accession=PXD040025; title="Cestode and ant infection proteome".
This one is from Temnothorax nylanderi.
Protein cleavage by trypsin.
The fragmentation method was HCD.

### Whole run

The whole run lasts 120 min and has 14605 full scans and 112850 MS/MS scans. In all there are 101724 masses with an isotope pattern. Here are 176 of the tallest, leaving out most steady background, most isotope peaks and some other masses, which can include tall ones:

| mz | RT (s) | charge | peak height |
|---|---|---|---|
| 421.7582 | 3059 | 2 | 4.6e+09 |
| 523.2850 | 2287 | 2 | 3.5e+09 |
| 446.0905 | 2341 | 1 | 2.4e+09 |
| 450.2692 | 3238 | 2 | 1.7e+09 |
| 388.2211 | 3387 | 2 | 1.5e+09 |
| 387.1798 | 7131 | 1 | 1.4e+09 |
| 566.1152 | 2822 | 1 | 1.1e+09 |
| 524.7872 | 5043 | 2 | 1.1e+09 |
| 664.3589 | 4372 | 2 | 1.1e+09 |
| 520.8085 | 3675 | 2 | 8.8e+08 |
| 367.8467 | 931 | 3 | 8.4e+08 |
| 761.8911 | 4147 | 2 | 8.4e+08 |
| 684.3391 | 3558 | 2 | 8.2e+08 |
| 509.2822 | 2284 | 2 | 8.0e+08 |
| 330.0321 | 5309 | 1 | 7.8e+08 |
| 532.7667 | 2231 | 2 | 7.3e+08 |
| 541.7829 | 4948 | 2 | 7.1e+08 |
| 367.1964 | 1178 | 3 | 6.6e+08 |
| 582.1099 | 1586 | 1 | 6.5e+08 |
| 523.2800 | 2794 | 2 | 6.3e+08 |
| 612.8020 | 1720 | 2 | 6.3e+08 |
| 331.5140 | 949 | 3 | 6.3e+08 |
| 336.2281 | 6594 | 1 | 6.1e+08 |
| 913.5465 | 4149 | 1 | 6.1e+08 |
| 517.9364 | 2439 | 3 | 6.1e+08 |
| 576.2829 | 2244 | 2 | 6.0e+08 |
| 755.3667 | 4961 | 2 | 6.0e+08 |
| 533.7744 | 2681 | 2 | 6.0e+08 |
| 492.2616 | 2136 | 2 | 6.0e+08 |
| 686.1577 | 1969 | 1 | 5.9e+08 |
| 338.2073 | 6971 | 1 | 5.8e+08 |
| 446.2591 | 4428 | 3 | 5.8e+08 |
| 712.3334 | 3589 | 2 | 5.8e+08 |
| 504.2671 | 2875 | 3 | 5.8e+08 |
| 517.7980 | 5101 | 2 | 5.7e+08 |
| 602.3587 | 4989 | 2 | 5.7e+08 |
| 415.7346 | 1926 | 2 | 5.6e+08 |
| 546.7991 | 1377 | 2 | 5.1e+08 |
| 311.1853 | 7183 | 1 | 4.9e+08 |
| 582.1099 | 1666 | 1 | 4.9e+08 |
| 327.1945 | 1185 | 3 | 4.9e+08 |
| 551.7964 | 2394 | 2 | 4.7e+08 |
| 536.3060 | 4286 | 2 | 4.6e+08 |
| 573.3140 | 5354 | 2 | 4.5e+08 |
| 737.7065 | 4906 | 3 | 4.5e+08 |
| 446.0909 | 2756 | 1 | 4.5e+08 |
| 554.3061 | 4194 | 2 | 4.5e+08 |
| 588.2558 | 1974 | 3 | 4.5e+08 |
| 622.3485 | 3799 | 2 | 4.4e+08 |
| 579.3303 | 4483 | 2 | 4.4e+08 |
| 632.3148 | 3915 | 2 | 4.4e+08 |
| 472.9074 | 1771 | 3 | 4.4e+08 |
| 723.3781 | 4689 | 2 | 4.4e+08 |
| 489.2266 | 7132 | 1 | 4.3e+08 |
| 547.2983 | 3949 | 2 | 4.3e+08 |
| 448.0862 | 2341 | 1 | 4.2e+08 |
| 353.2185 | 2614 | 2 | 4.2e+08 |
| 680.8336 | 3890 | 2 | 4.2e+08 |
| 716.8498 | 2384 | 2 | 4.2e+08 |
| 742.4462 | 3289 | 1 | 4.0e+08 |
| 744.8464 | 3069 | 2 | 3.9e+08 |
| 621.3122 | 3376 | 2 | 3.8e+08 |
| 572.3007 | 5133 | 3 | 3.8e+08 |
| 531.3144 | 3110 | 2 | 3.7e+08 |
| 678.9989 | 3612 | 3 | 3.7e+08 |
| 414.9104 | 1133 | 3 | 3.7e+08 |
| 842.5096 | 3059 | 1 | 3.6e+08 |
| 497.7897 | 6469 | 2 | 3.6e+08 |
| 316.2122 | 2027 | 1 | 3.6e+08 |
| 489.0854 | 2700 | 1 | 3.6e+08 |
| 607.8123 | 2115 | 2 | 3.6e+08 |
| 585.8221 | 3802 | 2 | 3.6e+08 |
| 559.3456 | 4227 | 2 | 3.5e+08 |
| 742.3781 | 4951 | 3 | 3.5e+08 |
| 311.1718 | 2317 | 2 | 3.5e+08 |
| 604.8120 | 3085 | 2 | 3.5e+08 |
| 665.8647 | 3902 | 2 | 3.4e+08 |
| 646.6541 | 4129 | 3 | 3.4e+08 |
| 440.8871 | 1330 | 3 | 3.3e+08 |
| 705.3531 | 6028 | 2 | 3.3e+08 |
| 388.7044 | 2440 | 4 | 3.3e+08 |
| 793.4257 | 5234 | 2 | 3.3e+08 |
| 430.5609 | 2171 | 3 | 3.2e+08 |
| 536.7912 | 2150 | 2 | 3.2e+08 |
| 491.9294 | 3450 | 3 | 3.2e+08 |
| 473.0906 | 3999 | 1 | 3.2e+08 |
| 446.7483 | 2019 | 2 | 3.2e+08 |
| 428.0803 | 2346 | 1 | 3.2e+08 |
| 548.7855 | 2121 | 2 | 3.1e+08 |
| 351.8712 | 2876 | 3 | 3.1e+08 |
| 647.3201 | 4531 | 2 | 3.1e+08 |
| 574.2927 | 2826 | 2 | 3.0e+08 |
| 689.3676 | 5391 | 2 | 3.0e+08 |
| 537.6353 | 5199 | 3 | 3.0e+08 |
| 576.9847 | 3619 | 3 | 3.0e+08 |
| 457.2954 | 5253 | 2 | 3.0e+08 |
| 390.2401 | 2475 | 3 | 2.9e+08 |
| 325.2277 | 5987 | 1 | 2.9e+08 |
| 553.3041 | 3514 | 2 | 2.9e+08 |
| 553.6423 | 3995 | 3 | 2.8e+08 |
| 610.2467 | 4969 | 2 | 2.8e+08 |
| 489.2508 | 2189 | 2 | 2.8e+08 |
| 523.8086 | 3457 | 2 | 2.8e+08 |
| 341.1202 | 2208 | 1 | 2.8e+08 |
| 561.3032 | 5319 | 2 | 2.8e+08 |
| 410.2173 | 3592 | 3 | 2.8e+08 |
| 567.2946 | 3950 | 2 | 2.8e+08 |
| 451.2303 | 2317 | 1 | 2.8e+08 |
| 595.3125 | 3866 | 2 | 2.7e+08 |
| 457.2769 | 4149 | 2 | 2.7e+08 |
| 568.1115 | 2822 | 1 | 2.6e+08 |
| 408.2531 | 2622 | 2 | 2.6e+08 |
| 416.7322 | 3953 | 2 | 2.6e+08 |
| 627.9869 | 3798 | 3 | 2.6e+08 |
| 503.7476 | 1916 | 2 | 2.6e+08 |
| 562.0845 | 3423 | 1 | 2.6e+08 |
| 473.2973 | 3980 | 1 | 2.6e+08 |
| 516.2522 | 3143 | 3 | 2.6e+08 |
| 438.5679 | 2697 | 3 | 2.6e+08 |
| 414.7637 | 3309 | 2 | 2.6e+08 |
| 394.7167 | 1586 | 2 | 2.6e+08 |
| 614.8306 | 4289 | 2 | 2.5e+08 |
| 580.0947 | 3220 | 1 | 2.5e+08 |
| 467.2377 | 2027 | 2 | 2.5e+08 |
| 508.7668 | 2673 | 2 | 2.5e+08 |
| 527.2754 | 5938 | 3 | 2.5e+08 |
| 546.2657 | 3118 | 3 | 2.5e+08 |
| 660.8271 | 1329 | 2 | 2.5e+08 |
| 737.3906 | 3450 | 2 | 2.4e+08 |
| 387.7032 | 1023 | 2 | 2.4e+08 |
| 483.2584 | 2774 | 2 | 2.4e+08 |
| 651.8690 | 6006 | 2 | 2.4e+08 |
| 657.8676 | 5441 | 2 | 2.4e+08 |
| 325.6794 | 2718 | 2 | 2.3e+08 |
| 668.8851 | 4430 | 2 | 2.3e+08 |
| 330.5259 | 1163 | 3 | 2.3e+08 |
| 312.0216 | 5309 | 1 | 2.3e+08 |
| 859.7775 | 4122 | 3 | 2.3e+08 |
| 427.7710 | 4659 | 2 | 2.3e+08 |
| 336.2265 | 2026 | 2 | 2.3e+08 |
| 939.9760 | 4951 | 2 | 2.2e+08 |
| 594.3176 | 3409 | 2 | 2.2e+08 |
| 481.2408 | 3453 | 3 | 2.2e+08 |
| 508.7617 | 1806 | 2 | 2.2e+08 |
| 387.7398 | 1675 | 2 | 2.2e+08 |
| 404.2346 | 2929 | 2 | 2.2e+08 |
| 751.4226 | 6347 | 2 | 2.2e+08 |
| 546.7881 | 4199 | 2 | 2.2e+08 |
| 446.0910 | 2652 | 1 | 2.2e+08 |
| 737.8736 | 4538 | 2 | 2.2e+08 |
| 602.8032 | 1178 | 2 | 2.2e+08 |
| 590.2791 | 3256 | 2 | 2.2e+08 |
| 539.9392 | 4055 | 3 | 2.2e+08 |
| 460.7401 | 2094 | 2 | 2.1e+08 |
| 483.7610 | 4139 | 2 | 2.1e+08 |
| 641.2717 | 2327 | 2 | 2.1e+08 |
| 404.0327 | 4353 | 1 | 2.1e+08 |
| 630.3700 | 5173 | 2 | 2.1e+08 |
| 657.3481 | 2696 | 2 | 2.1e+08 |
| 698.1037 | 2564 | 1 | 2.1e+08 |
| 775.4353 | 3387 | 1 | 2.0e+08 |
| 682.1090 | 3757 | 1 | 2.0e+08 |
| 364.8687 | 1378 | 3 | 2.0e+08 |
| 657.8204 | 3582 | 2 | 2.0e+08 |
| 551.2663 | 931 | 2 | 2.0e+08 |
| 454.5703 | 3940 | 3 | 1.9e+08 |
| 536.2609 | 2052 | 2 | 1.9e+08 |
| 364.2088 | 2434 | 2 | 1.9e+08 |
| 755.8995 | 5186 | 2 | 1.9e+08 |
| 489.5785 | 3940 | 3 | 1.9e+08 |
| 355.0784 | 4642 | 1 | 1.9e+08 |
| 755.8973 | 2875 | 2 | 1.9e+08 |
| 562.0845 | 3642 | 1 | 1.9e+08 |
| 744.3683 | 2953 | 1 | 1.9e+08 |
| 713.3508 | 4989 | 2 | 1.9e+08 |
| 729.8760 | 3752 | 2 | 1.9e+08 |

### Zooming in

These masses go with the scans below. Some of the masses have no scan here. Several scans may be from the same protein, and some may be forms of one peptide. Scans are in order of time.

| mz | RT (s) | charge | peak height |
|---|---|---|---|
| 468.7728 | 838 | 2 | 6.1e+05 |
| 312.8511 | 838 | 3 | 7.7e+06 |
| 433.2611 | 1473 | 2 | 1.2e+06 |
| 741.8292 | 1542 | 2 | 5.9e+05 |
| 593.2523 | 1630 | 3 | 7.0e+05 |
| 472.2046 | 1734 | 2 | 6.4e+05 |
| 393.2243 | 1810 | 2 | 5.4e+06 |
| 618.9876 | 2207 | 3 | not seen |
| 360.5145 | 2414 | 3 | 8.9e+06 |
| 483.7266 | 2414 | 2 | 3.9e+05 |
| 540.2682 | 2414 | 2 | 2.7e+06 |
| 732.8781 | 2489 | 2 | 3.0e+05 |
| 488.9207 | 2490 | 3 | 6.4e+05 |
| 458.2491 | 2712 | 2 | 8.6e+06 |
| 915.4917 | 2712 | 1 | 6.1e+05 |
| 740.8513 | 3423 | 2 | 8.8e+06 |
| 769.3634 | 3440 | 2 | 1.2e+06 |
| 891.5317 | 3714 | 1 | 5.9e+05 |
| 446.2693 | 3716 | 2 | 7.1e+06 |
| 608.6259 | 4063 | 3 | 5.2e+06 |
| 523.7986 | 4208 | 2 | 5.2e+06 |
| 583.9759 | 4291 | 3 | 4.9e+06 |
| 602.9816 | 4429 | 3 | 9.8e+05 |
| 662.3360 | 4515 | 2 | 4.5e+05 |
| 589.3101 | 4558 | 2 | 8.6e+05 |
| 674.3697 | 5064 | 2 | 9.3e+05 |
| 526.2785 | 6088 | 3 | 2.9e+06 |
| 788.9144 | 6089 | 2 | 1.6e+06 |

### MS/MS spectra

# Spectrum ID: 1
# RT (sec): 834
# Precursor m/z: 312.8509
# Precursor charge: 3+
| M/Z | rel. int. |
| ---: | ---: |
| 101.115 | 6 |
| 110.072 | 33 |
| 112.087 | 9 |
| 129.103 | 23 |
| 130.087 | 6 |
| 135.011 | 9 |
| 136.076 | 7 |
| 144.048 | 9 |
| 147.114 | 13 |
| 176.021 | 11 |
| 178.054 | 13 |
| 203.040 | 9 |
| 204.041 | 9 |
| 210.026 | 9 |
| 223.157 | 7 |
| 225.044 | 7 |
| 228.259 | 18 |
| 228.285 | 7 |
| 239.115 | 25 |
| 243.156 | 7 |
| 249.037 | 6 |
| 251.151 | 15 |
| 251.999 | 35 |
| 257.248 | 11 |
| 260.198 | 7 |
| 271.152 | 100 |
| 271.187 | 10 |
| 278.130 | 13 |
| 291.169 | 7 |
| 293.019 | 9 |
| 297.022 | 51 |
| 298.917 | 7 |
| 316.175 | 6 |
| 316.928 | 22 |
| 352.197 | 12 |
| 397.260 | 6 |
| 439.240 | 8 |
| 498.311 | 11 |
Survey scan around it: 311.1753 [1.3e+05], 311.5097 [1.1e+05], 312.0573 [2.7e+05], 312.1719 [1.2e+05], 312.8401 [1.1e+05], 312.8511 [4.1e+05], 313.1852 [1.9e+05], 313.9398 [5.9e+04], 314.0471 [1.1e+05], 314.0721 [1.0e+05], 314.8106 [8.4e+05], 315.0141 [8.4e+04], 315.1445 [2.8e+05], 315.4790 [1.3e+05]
Proposed sequence: RNPATHLK
Conf.: 98%
Close rivals: nothing close
Source protein: Catalase (LOC112461037, A0A6J1QHI9, Temnothorax curvispinosus)
Annotation: 147.11 [y1], 260.20 [y2], 397.26 [y3], 498.31 [y4], 271.15 [b2], 439.24 [b4], 129.10 [y1-H2O], 130.09 [y1-NH3], 243.16 [a2], 352.20 [internal THL], 110.07 [immonium H], 112.09 [immonium R-NH3]

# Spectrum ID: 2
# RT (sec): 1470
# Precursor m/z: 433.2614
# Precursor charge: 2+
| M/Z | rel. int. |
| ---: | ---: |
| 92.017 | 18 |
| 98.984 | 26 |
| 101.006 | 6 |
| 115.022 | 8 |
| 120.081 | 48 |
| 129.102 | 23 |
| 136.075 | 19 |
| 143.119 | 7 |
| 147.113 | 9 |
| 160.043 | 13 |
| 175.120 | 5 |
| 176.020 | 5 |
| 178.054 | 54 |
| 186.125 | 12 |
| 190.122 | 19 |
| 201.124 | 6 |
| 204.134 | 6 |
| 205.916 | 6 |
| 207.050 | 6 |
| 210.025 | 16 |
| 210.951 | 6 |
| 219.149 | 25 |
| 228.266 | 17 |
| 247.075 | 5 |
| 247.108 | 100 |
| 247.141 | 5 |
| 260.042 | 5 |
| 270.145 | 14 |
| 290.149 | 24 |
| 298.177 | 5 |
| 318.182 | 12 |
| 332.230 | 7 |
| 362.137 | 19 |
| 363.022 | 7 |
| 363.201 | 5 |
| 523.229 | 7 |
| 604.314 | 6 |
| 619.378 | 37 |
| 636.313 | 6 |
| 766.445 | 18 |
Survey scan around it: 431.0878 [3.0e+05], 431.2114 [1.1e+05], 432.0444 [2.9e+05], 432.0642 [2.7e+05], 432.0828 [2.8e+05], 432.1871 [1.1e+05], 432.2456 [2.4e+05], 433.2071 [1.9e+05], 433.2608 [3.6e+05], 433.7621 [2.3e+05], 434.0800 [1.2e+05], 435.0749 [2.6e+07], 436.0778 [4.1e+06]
Proposed sequence: VFSSIGKK
Conf.: 55%
Close rivals: nothing close
Source protein: Catalase (LOC112461037, A0A6J1QHI9, Temnothorax curvispinosus), if the peptide is right
Annotation: 147.11 [y1], 332.23 [y3], 619.38 [y6], 766.45 [y7], 247.14 [b2], 129.10 [y1-H2O], 219.15 [a2], 120.08 [immonium F]

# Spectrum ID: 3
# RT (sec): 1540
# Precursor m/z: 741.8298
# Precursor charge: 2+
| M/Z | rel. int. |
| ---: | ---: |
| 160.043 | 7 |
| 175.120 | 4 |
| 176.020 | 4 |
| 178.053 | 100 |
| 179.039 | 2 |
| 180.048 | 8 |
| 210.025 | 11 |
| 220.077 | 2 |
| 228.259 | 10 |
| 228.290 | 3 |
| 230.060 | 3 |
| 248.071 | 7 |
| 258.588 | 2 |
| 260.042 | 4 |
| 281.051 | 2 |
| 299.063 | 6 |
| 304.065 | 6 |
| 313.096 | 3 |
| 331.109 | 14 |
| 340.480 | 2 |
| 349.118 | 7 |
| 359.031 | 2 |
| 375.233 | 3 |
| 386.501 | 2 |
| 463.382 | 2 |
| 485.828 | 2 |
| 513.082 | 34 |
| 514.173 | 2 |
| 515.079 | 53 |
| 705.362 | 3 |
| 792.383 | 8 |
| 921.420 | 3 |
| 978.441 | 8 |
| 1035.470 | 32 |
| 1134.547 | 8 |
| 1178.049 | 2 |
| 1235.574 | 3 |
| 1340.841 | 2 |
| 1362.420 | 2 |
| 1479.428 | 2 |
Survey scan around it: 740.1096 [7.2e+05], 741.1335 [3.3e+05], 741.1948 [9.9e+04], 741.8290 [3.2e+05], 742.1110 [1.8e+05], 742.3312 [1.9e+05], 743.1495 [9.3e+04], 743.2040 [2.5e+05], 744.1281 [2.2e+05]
Proposed sequence: C(cam)STVGGESGSADTVR
Conf.: 99%
Close rivals: nothing close
Source protein: Catalase (LOC112461037, A0A6J1QHI9, Temnothorax curvispinosus)
Annotation: 175.12 [y1], 375.23 [y3], 705.36 [y7], 792.38 [y8], 921.42 [y9], 978.44 [y10], 1035.47 [y11], 1134.55 [y12], 1235.57 [y13], 248.07 [b2], 349.12 [b3], 230.06 [b2-H2O], 331.11 [b3-H2O], 220.08 [a2]

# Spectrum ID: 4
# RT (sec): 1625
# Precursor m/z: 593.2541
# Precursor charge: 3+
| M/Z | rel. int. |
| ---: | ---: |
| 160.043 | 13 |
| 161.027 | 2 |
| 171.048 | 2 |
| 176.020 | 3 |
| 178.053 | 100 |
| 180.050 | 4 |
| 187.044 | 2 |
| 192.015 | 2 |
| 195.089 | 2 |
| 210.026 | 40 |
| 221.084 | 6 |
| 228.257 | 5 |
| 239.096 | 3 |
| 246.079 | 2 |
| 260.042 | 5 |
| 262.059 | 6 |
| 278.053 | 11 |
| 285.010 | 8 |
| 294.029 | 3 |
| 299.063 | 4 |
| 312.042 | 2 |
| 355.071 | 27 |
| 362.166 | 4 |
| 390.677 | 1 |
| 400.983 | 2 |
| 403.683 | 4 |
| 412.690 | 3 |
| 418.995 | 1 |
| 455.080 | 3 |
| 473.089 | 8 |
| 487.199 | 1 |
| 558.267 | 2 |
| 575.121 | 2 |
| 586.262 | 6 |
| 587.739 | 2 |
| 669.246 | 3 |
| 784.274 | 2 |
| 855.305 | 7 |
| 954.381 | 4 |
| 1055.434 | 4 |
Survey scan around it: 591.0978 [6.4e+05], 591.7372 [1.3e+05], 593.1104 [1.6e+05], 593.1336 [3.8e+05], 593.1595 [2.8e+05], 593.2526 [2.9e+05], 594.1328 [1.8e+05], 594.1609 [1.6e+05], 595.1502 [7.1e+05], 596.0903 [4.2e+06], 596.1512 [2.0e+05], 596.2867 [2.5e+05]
Proposed sequence: HGYEVHTVADC(cam)C(cam)SSR
Conf.: 90%
Close rivals: nothing close
Source protein: Isochorismatase domain-containing protein 1 (LOC112460699, A0A6J1QG17, Temnothorax curvispinosus)
Annotation: 669.25 [y5], 784.27 [y6], 855.31 [y7], 954.38 [y8], 1055.43 [y9], 195.09 [b2], 487.20 [b4], 586.26 [b5], 362.17 [b6 2+], 412.69 [b7 2+], 587.74 [y10-H2O 2+], 403.68 [b7-H2O 2+], 558.27 [a5]

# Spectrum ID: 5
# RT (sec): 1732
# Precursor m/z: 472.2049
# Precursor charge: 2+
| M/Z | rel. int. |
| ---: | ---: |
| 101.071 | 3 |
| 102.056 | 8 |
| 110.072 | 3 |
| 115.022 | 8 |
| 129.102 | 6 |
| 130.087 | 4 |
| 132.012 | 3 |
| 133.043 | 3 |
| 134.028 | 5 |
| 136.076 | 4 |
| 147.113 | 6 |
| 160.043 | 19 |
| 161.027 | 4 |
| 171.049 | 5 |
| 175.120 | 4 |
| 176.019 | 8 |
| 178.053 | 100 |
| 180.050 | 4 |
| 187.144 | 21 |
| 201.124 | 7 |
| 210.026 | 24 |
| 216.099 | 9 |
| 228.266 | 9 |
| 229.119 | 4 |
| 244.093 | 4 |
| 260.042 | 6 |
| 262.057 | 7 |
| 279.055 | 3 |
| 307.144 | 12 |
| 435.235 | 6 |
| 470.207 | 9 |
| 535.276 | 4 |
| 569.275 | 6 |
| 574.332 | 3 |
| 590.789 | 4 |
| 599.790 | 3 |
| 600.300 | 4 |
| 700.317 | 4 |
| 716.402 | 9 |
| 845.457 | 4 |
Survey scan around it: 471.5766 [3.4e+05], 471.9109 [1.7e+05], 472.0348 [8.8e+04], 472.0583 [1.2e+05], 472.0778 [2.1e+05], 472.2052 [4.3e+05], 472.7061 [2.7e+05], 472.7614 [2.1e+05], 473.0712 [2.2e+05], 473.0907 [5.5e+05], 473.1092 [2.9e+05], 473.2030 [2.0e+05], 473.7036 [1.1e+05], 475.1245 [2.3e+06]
Proposed sequence: NEMVYC(cam)K
Conf.: 99%
Close rivals: nothing close
Source protein: Catalase (LOC112461037, A0A6J1QHI9, Temnothorax curvispinosus)
Annotation: 147.11 [y1], 307.14 [y2], 470.21 [y3], 569.28 [y4], 700.32 [y5], 244.09 [b2], 129.10 [y1-H2O], 130.09 [y1-NH3], 216.10 [a2], 102.06 [immonium E], 133.04 [immonium C(cam)], 136.08 [immonium Y]

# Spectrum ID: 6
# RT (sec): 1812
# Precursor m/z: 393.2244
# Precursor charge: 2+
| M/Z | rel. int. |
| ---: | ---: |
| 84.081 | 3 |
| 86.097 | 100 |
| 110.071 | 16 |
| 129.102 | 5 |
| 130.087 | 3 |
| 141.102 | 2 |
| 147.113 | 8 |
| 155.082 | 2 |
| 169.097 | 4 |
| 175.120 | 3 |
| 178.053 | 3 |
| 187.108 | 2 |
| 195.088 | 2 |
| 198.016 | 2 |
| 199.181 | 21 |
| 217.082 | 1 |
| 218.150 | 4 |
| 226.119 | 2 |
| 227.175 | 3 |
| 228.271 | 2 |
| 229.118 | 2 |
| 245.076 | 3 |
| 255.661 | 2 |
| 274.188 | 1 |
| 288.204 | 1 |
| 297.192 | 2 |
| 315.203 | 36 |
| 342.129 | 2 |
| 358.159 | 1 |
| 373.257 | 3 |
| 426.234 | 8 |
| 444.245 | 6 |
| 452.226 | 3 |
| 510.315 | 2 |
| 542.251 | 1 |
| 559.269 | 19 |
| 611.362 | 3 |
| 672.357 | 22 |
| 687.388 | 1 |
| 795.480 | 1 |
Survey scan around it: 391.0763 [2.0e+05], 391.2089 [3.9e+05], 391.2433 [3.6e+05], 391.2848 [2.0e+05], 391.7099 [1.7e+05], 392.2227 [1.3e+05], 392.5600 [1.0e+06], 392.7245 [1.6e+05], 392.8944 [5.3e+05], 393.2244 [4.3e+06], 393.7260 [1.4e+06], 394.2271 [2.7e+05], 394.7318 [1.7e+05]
Proposed sequence: ILDEPAK
Conf.: 99%
Close rivals: nothing close
Source protein: Catalase (LOC112461037, A0A6J1QHI9, Temnothorax curvispinosus)
Annotation: 147.11 [y1], 218.15 [y2], 315.20 [y3], 444.25 [y4], 559.27 [y5], 672.36 [y6], 227.18 [b2], 129.10 [y1-H2O], 130.09 [y1-NH3], 297.19 [y3-H2O], 426.23 [y4-H2O], 542.25 [y5-NH3], 199.18 [a2], 141.10 [internal PA-CO], 169.10 [internal PA], 217.08 [internal DE-CO], 229.12 [internal LD], 245.08 [internal DE], 342.13 [internal DEP], 358.16 [internal LDE], 84.08 [immonium K-NH3], 86.10 [immonium L/I]
Likely also present: HGSVALTHVVR/3 at m/z 392.56, with 175.12 [y1], 195.09 [b2], 274.19 [y2], 373.26 [y3], 452.23 [b5], 510.32 [y4], 611.36 [y5], 795.48 [y7]

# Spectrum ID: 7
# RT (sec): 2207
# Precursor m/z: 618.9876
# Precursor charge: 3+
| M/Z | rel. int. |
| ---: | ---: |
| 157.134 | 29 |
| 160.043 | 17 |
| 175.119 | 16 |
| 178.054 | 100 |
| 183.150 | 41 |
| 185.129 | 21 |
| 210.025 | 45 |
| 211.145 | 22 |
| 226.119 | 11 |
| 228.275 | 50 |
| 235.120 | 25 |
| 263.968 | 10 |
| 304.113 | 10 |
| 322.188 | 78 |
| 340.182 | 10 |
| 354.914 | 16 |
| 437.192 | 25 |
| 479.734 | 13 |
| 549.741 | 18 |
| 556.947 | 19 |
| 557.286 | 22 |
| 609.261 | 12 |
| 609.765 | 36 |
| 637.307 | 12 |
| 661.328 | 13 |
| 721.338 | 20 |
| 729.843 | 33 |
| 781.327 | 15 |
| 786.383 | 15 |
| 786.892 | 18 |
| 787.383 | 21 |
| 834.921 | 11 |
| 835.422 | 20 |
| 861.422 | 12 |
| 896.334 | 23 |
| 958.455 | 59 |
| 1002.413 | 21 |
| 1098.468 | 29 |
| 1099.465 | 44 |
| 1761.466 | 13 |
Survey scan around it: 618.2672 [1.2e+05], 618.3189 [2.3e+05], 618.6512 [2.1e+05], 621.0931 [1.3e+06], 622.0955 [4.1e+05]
Proposed sequence: IAPLEQDKPAEQQTER with an M+2 precursor
Conf.: 90%
Close rivals: nothing close
Source protein: Insulin-like growth factor 2 mRNA-binding protein 1 isoform X1 (LOC112456386, A0A6J1PXR5, Temnothorax curvispinosus)
Annotation: 175.12 [y1], 661.33 [y5], 861.42 [y7], 958.46 [y8], 479.73 [y8 2+], 729.84 [y12 2+], 786.38 [y13 2+], 834.92 [y14 2+], 556.95 [y14 3+], 185.13 [b2], 721.34 [y12-NH3 2+], 157.13 [a2], 557.29 [y14 3+ M+1], 835.42 [y14 2+ M+1]

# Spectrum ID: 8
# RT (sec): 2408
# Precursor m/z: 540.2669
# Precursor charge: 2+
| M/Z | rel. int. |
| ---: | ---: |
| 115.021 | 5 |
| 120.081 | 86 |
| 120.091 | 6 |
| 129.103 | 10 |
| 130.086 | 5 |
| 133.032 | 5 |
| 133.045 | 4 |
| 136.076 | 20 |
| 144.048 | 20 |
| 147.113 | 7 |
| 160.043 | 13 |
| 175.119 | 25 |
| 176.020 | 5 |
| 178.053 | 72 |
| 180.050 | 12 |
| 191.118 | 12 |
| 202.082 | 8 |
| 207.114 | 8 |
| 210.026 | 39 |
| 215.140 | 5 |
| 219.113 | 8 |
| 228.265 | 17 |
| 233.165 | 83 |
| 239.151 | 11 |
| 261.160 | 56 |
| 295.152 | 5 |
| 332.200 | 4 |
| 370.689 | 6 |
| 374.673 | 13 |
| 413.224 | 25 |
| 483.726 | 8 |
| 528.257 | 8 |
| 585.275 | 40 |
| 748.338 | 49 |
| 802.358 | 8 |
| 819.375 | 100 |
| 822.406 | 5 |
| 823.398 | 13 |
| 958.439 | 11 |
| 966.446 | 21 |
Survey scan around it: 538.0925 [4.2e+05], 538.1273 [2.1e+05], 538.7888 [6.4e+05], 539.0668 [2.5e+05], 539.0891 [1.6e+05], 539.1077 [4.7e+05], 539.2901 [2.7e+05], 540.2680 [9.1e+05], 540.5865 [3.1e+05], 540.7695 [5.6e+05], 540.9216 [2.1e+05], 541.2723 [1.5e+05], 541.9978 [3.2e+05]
Proposed sequence: LFAYGDTHR
Conf.: 99%
Close rivals: nothing close
Source protein: Catalase (LOC112461037, A0A6J1QHI9, Temnothorax curvispinosus)
Annotation: 175.12 [y1], 413.22 [y3], 528.26 [y4], 585.28 [y5], 748.34 [y6], 374.67 [y6 2+], 819.38 [y7], 966.45 [y8], 483.73 [y8 2+], 261.16 [b2], 332.20 [b3], 295.15 [y2-NH3], 233.17 [a2], 191.12 [internal FA-CO], 219.11 [internal FA], 120.08 [immonium F], 136.08 [immonium Y]

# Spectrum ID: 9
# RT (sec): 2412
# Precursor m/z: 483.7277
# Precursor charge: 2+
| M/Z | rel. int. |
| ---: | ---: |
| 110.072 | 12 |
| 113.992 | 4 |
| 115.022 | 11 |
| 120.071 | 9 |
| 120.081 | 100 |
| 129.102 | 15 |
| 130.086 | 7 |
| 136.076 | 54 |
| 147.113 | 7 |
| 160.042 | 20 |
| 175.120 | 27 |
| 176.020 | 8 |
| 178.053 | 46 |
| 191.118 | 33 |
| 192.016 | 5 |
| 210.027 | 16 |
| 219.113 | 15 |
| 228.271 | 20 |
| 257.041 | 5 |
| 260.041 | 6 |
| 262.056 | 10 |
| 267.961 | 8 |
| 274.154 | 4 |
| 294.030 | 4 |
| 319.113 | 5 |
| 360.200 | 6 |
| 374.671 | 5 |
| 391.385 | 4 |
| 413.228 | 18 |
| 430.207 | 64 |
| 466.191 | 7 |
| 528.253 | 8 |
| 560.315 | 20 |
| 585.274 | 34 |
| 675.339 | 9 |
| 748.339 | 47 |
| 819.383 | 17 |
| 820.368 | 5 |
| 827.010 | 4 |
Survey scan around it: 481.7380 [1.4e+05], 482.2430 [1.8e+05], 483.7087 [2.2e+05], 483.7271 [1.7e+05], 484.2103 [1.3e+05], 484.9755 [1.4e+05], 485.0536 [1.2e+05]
Compared with scan 8, this peptide measures about 113.08 Da lighter. The two peak together, so the shorter may have broken off the longer in the ion source. The peaks in common include that scan's y1, y3, y4, y5, y6, y6 2+ and y7.
Proposed sequence: FAYGDTHR
Conf.: 99%
Close rivals: nothing close
Source protein: Catalase (LOC112461037, A0A6J1QHI9, Temnothorax curvispinosus)
Annotation: 175.12 [y1], 413.23 [y3], 528.25 [y4], 585.27 [y5], 748.34 [y6], 374.67 [y6 2+], 819.38 [y7], 219.11 [b2], 191.12 [a2], 110.07 [immonium H], 120.08 [immonium F], 136.08 [immonium Y]

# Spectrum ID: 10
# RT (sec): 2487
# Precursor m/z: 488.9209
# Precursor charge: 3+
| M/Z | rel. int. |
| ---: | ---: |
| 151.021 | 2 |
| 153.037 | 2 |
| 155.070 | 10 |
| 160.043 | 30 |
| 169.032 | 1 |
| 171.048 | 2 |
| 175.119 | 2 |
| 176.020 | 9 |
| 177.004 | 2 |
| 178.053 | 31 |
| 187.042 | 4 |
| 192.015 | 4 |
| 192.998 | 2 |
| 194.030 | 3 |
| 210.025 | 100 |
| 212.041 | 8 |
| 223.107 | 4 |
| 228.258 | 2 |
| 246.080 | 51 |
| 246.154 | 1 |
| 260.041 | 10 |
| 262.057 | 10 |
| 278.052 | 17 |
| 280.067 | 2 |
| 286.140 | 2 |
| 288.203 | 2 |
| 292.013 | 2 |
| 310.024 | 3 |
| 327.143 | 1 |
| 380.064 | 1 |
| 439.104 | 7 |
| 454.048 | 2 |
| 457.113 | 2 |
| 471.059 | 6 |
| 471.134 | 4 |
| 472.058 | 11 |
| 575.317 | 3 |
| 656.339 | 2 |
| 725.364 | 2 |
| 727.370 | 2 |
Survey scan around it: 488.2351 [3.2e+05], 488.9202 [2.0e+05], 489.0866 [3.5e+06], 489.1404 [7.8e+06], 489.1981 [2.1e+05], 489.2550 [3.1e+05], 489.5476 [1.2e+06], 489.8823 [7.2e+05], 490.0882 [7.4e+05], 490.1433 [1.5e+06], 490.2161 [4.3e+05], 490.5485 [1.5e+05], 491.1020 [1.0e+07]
Proposed sequence: IRGEAEAYSIEAR
Conf.: 90%
Close rivals: nothing close
Source protein: Flotillin-1 (DBV15_09959, A0A4S2KG72, Temnothorax longispinosus)
Annotation: 175.12 [y1], 246.15 [y2], 575.32 [y5], 656.34 [b6], 727.37 [b7]

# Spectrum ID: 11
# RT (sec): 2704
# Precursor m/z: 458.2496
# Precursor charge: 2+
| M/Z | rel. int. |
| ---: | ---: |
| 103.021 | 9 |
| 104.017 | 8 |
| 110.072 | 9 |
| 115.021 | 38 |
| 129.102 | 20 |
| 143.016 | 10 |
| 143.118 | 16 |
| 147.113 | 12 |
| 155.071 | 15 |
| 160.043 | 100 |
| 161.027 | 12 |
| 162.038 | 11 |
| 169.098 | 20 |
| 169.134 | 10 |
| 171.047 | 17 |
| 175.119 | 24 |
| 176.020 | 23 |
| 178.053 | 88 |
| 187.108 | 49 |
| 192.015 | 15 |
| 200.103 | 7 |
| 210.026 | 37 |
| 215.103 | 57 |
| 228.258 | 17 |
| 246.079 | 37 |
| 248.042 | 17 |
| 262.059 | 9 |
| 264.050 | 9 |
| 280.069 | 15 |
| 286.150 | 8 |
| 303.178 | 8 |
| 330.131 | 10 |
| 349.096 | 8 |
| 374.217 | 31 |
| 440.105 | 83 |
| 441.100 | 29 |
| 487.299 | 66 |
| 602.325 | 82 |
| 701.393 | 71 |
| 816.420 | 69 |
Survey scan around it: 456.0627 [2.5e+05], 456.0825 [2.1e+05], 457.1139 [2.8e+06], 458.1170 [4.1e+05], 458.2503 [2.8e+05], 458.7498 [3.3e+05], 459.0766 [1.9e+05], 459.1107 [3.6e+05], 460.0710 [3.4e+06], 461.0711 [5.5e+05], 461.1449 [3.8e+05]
Proposed sequence: VDVDLAQR
Conf.: 99%
Close rivals: nothing close
Source protein: Catalase (LOC112461037, A0A6J1QHI9, Temnothorax curvispinosus)
Annotation: 175.12 [y1], 303.18 [y2], 374.22 [y3], 487.30 [y4], 602.33 [y5], 701.39 [y6], 816.42 [y7], 215.10 [b2], 286.15 [y2-NH3], 187.11 [a2], 330.13 [internal DVD]

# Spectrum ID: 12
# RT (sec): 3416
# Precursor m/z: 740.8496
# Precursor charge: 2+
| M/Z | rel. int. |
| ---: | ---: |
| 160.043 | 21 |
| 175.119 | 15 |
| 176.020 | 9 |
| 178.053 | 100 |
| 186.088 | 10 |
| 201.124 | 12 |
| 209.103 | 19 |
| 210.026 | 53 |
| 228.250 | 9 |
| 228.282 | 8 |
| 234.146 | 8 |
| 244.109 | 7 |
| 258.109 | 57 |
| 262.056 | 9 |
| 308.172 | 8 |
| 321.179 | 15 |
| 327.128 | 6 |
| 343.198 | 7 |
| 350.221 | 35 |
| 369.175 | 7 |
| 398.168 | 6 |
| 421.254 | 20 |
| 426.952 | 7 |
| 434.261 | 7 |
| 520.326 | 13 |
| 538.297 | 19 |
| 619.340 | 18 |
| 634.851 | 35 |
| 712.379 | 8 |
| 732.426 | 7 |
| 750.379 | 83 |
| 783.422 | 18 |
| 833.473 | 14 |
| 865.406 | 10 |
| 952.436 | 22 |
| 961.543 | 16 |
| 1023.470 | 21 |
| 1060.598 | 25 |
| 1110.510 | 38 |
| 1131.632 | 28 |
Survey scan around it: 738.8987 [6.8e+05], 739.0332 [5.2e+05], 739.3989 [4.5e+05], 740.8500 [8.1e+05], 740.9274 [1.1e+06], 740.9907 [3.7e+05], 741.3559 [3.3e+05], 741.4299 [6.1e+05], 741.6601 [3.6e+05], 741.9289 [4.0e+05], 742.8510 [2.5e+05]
Proposed sequence: AADLSASDPDYSIR
Conf.: 99%
Close rivals: nothing close
Source protein: Catalase (LOC112461037, A0A6J1QHI9, Temnothorax curvispinosus)
Annotation: 175.12 [y1], 538.30 [y4], 750.38 [y6], 865.41 [y7], 952.44 [y8], 1023.47 [y9], 1110.51 [y10], 258.11 [b3]

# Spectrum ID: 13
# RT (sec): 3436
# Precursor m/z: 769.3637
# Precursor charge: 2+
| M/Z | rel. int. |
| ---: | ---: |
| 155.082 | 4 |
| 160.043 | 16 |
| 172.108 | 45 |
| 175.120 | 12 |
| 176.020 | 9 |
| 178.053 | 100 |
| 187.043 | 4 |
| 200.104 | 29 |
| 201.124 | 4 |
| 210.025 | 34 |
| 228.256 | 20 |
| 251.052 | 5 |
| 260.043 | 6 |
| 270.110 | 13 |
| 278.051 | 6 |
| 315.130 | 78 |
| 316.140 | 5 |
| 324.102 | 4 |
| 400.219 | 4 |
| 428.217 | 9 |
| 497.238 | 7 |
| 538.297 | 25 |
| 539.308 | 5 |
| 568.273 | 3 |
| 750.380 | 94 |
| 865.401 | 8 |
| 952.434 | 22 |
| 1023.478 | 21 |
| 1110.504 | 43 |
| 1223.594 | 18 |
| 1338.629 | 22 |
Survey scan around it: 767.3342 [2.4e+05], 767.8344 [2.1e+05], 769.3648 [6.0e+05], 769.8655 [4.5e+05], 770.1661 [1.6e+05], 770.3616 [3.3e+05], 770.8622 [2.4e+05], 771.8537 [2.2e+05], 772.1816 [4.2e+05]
Relative to scan 12, the neutral mass is about 57.03 Da heavier. Shared peaks include that scan's y1, y4, y6, y7, y8, y9 and y10. Moved by the same mass: scan 12's b3 to 315.13.
Proposed sequence: (cam)-AADLSASDPDYSIR
Conf.: 70%
Close rivals: nothing close
Source protein: Catalase (LOC112461037, A0A6J1QHI9, Temnothorax curvispinosus), if the peptide is right
Annotation: 175.12 [y1], 538.30 [y4], 750.38 [y6], 865.40 [y7], 952.43 [y8], 1023.48 [y9], 1110.50 [y10], 1223.59 [y11], 1338.63 [y12], 200.10 [b2], 315.13 [b3], 428.22 [b4], 497.24 [b5-H2O], 568.27 [b6-H2O], 172.11 [a2], 400.22 [a4], 201.12 [internal LS]

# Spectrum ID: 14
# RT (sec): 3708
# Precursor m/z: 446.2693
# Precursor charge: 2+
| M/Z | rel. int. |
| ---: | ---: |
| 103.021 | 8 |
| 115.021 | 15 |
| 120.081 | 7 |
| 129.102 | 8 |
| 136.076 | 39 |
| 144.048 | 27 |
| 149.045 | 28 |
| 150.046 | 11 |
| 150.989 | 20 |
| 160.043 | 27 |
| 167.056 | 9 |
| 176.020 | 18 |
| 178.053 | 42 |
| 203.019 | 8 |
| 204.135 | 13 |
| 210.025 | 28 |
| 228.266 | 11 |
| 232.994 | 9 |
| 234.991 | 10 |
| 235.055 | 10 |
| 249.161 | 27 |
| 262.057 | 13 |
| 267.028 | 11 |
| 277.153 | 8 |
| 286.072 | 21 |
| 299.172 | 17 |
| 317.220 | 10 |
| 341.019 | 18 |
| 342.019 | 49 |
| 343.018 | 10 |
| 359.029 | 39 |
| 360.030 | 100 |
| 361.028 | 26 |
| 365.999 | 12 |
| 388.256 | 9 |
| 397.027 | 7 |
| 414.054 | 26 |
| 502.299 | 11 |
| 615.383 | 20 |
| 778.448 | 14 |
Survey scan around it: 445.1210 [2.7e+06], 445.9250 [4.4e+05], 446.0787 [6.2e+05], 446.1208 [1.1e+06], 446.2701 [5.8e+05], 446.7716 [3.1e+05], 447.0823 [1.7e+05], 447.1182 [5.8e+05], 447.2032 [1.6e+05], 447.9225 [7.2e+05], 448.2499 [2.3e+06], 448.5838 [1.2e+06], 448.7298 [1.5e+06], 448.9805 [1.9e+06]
Proposed sequence: IYINALGK
Conf.: 99%
Close rivals: nothing close
Source protein: Catalase (LOC112461037, A0A6J1QHI9, Temnothorax curvispinosus)
Annotation: 204.14 [y2], 317.22 [y3], 388.26 [y4], 502.30 [y5], 615.38 [y6], 778.45 [y7], 277.15 [b2], 129.10 [y1-H2O], 249.16 [a2], 136.08 [immonium Y]

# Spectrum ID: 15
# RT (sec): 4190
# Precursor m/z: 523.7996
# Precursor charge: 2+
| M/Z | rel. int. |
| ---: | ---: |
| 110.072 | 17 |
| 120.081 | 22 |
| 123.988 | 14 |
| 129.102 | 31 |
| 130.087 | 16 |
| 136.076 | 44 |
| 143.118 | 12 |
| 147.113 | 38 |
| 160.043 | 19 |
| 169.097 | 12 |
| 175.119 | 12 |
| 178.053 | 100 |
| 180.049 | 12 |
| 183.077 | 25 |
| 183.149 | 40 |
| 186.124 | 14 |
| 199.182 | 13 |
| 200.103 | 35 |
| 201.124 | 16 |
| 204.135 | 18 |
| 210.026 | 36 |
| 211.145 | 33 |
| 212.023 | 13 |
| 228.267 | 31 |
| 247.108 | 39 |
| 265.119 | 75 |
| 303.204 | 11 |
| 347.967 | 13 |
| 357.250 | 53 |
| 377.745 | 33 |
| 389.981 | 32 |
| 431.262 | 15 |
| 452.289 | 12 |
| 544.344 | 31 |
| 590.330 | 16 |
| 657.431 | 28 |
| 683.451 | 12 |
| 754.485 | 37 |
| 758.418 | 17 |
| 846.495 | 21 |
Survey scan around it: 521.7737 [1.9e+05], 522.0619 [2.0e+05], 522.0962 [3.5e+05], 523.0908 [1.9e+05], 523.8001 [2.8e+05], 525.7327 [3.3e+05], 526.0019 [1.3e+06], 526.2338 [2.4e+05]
Proposed sequence: EYPLIQVGK
Conf.: 99%
Close rivals: nothing close
Source protein: Catalase (LOC112461037, A0A6J1QHI9, Temnothorax curvispinosus)
Annotation: 147.11 [y1], 204.14 [y2], 303.20 [y3], 431.26 [y4], 544.34 [y5], 657.43 [y6], 754.49 [y7], 377.75 [y7 2+], 129.10 [y1-H2O], 130.09 [y1-NH3], 186.12 [y2-H2O], 265.12 [a2], 452.29 [internal PLIQ], 136.08 [immonium Y]

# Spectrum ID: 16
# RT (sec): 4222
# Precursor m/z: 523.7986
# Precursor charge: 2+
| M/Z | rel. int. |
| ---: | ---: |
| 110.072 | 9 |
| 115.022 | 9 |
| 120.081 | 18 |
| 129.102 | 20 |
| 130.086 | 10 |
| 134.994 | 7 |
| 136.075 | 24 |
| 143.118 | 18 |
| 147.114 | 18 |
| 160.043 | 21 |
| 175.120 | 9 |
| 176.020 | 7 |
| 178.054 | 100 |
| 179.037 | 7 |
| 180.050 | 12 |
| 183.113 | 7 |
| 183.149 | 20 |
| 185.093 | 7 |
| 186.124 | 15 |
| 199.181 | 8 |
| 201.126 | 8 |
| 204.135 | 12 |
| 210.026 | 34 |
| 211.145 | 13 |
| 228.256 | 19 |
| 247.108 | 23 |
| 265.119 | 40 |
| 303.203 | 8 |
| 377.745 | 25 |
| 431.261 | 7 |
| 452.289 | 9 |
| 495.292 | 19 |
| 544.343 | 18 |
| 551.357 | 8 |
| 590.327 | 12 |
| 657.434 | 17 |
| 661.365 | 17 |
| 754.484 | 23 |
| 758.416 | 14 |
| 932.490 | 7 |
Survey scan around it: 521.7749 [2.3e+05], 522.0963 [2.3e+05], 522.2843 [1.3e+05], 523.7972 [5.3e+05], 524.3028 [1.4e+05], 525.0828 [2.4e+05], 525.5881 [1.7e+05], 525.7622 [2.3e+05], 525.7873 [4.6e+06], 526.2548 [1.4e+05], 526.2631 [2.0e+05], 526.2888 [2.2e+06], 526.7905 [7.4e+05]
The same precursor as scan 15. Shared peaks include scan 15's y1, y2, y3, y4, y5, y6, y7 and y7 2+.
Proposed sequence: EYPLIQVGK
Conf.: 99%
Close rivals: nothing close
Source protein: Catalase (LOC112461037, A0A6J1QHI9, Temnothorax curvispinosus)
Annotation: 147.11 [y1], 204.14 [y2], 303.20 [y3], 431.26 [y4], 544.34 [y5], 657.43 [y6], 754.48 [y7], 377.75 [y7 2+], 129.10 [y1-H2O], 130.09 [y1-NH3], 186.12 [y2-H2O], 265.12 [a2], 452.29 [internal PLIQ], 551.36 [internal PLIQV], 136.08 [immonium Y]

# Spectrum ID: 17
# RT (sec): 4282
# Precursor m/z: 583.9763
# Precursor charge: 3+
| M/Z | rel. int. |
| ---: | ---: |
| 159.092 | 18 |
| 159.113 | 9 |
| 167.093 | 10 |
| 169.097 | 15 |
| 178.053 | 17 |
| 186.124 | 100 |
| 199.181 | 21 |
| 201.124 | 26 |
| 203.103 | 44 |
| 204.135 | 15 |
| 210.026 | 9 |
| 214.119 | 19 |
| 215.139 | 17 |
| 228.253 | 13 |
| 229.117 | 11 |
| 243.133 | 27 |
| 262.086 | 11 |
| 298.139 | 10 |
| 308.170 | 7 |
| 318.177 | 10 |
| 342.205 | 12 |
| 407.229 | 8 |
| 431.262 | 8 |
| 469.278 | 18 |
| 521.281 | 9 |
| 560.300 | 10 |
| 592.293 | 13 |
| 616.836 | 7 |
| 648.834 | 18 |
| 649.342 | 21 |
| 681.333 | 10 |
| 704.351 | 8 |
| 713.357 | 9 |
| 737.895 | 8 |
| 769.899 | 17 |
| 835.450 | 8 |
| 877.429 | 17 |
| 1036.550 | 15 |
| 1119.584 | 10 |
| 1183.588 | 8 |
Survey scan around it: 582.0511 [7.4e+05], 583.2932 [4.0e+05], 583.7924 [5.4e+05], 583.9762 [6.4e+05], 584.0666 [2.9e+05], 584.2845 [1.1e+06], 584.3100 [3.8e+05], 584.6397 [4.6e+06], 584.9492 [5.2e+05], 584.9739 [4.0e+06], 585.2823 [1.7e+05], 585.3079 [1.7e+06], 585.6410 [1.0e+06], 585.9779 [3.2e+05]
Proposed sequence: LGPNHLQLPVNC(cam)PYK
Conf.: 60%
Close rivals: nothing close
Source protein: Catalase (LOC112461037, A0A6J1QHI9, Temnothorax curvispinosus), if the peptide is right
Annotation: 407.23 [y3], 877.43 [y7], 308.17 [b6-NH3 2+]

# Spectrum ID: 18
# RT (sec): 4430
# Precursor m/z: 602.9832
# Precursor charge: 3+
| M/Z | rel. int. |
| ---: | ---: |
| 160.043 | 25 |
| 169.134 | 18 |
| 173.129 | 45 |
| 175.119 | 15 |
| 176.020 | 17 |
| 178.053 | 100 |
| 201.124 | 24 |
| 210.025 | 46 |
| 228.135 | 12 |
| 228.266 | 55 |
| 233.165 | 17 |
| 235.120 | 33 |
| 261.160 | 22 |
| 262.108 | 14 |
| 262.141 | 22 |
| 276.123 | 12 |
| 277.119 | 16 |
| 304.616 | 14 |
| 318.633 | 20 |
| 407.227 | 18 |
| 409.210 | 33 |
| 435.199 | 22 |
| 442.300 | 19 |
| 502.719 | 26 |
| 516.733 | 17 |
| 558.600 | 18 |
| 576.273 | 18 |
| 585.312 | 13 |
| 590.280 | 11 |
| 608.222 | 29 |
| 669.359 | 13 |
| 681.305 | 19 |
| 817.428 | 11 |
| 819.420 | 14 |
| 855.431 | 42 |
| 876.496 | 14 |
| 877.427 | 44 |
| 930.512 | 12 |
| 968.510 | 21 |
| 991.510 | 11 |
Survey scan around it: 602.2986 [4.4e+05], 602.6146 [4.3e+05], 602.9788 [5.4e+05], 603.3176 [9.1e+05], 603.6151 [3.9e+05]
Proposed sequence: (cam)-LGPNHLQLPVNC(cam)PYK
Conf.: 30%
Close rivals: nothing close
Source protein: Catalase (LOC112461037, A0A6J1QHI9, Temnothorax curvispinosus), if the peptide is right
Annotation: 407.23 [y3], 681.31 [y5], 877.43 [y7], 228.14 [b2], 817.43 [b7], 930.51 [b8]

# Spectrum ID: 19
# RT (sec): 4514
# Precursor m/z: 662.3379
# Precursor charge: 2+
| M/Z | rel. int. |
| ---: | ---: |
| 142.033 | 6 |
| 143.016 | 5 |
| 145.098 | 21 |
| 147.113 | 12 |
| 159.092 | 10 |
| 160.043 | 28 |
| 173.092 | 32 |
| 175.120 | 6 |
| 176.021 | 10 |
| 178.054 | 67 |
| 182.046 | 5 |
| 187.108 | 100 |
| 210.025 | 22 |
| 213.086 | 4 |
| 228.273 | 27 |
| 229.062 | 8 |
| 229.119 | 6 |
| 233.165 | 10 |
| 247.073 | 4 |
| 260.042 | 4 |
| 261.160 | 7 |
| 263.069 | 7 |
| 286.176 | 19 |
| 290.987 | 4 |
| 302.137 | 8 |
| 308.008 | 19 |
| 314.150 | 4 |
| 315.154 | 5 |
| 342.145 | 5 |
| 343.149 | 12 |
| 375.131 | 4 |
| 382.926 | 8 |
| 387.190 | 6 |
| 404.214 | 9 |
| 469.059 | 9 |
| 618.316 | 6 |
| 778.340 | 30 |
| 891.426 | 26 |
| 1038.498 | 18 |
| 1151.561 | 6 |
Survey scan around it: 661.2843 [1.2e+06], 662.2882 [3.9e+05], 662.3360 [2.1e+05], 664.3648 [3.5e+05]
Proposed sequence: TALFIC(cam)DVQEK
Conf.: 99%
Close rivals: nothing close
Source protein: Isochorismatase domain-containing protein 1 (LOC112460699, A0A6J1QG17, Temnothorax curvispinosus)
Annotation: 147.11 [y1], 404.21 [y3], 618.32 [y5], 778.34 [y6], 891.43 [y7], 1038.50 [y8], 1151.56 [y9], 173.09 [b2], 286.18 [b3], 387.19 [y3-NH3], 145.10 [a2], 375.13 [internal C(cam)DV]

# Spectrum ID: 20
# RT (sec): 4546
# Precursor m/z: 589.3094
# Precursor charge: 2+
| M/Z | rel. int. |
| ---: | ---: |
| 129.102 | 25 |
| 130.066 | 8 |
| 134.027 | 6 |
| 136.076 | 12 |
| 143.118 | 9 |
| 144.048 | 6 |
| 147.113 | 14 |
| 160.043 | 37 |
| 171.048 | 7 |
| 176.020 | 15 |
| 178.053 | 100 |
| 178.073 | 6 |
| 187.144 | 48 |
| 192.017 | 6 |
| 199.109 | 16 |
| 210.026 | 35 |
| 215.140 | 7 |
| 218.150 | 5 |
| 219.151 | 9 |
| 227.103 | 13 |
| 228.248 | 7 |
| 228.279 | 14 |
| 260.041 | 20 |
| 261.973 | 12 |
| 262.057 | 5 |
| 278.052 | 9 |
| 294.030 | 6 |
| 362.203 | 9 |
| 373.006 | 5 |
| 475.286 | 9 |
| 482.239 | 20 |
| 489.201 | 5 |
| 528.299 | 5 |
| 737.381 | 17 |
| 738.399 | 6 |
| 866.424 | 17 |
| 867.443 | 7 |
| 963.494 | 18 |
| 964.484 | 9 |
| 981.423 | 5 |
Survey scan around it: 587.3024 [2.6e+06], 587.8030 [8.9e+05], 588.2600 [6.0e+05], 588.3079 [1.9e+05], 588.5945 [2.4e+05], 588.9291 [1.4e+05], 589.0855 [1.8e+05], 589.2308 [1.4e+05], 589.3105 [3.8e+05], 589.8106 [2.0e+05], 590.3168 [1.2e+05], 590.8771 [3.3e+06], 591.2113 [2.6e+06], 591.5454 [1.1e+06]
Proposed sequence: TIPEFDISGAK
Conf.: 99%
Close rivals: nothing close
Source protein: Isochorismatase domain-containing protein 1 (LOC112460699, A0A6J1QG17, Temnothorax curvispinosus)
Annotation: 147.11 [y1], 218.15 [y2], 362.20 [y4], 475.29 [y5], 737.38 [y7], 866.42 [y8], 963.49 [y9], 482.24 [y9 2+], 215.14 [b2], 129.10 [y1-H2O], 187.14 [a2], 489.20 [internal PEFD]

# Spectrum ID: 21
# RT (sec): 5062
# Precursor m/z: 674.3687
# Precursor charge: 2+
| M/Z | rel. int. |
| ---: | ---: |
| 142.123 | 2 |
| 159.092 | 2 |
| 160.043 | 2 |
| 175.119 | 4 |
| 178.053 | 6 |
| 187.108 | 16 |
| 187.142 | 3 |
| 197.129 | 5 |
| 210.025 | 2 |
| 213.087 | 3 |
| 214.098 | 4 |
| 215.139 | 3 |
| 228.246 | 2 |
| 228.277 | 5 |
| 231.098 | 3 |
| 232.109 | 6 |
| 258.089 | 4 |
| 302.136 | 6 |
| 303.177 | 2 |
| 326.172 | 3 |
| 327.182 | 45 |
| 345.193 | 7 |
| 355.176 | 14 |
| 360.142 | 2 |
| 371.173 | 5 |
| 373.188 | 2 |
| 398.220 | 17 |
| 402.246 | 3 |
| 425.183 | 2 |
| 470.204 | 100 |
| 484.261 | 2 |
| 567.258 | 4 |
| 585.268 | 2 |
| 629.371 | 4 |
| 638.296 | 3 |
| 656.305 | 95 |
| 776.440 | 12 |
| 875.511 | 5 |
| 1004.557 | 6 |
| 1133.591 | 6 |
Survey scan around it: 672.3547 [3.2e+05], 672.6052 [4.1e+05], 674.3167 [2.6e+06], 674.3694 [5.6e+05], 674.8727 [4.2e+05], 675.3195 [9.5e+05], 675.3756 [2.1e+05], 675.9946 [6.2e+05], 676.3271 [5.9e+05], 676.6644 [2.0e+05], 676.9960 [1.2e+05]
Proposed sequence: LTEEVFNIVQR
Conf.: 90%
Close rivals: nothing close
Source protein: Flotillin-1 (DBV15_09959, A0A4S2KG72, Temnothorax longispinosus)
Annotation: 175.12 [y1], 303.18 [y2], 402.25 [y3], 629.37 [y5], 776.44 [y6], 875.51 [y7], 1004.56 [y8], 1133.59 [y9], 215.14 [b2], 197.13 [b2-H2O], 326.17 [b3-H2O], 187.14 [a2]

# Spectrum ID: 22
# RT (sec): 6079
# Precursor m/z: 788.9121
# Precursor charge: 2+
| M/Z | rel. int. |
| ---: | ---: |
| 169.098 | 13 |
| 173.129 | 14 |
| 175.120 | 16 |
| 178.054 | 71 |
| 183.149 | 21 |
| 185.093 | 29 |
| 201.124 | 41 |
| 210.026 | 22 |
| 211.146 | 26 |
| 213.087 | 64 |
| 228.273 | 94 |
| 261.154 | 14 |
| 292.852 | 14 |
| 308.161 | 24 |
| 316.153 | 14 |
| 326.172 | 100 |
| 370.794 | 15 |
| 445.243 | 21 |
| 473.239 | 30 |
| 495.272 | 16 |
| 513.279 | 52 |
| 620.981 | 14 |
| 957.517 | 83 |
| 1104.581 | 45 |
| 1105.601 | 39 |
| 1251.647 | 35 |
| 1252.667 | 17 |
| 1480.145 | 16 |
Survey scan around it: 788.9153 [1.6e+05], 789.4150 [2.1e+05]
Proposed sequence: DPLFFPSFIHTQK
Conf.: 90%
Close rivals: nothing close
Source protein: Catalase (LOC112461037, A0A6J1QHI9, Temnothorax curvispinosus)
Annotation: 513.28 [y4], 957.52 [y8], 1104.58 [y9], 1251.65 [y10], 213.09 [b2], 326.17 [b3], 473.24 [b4], 495.27 [y4-H2O], 308.16 [b3-H2O], 185.09 [a2], 445.24 [a4], 183.15 [internal PL-CO], 211.15 [internal PL]

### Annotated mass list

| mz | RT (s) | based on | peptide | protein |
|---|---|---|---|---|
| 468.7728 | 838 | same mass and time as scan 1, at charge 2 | RNPATHLK | Catalase (A0A6J1QHI9) |
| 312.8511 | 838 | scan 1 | RNPATHLK | Catalase (A0A6J1QHI9) |
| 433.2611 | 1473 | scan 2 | VFSSIGKK (uncertain) | Catalase (A0A6J1QHI9), if the peptide is right |
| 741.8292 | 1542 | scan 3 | C(cam)STVGGESGSADTVR | Catalase (A0A6J1QHI9) |
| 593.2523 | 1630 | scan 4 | HGYEVHTVADC(cam)C(cam)SSR | Isochorismatase domain-containing protein 1 (A0A6J1QG17) |
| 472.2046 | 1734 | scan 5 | NEMVYC(cam)K | Catalase (A0A6J1QHI9) |
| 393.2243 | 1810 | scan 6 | ILDEPAK | Catalase (A0A6J1QHI9) |
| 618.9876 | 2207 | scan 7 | IAPLEQDKPAEQQTER with an M+2 precursor | Insulin-like growth factor 2 mRNA-binding protein 1 isoform X1 (A0A6J1PXR5) |
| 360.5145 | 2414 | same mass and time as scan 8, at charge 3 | LFAYGDTHR | Catalase (A0A6J1QHI9) |
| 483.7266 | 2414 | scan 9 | FAYGDTHR | Catalase (A0A6J1QHI9) |
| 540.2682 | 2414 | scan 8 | LFAYGDTHR | Catalase (A0A6J1QHI9) |
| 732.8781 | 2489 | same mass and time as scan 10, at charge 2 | IRGEAEAYSIEAR | Flotillin-1 (A0A4S2KG72) |
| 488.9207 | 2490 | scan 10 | IRGEAEAYSIEAR | Flotillin-1 (A0A4S2KG72) |
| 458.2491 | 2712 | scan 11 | VDVDLAQR | Catalase (A0A6J1QHI9) |
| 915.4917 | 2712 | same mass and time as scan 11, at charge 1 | VDVDLAQR | Catalase (A0A6J1QHI9) |
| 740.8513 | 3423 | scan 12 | AADLSASDPDYSIR | Catalase (A0A6J1QHI9) |
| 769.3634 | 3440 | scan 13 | (cam)-AADLSASDPDYSIR (uncertain) | Catalase (A0A6J1QHI9), if the peptide is right |
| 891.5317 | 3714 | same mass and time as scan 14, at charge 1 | IYINALGK | Catalase (A0A6J1QHI9) |
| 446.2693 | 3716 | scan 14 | IYINALGK | Catalase (A0A6J1QHI9) |
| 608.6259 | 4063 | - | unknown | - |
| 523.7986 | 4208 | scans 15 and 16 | EYPLIQVGK | Catalase (A0A6J1QHI9) |
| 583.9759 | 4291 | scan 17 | LGPNHLQLPVNC(cam)PYK (uncertain) | Catalase (A0A6J1QHI9), if the peptide is right |
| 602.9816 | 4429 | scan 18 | (cam)-LGPNHLQLPVNC(cam)PYK (only a guess) | Catalase (A0A6J1QHI9), if the peptide is right |
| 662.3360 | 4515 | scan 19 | TALFIC(cam)DVQEK | Isochorismatase domain-containing protein 1 (A0A6J1QG17) |
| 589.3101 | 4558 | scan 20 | TIPEFDISGAK | Isochorismatase domain-containing protein 1 (A0A6J1QG17) |
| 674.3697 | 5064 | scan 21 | LTEEVFNIVQR | Flotillin-1 (A0A4S2KG72) |
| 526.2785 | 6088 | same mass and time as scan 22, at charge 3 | DPLFFPSFIHTQK | Catalase (A0A6J1QHI9) |
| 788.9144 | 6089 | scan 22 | DPLFFPSFIHTQK | Catalase (A0A6J1QHI9) |

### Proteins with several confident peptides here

- Scans 1, 3, 5, 6, 8, 9, 11, 12, 14, 15, 16 and 22: 11 peptides of Catalase (LOC112461037, A0A6J1QHI9, Temnothorax curvispinosus). These scans cover residues 113-127, 157-177, 227-233, 250-263, 307-315, 355-363, 451-457, 486-493 and 503-510 of its 514 residues. Scans 2, 13, 17 and 18 may belong here too.
- Scans 4, 19 and 20: 3 peptides of Isochorismatase domain-containing protein 1 (LOC112460699, A0A6J1QG17, Temnothorax curvispinosus). These scans cover residues 15-25, 67-77 and 129-143 of its 203 residues.
- Scans 10 and 21: 2 peptides of Flotillin-1 (DBV15_09959, A0A4S2KG72, Temnothorax longispinosus). These scans cover residues 288-300 and 363-373 of its 706 residues.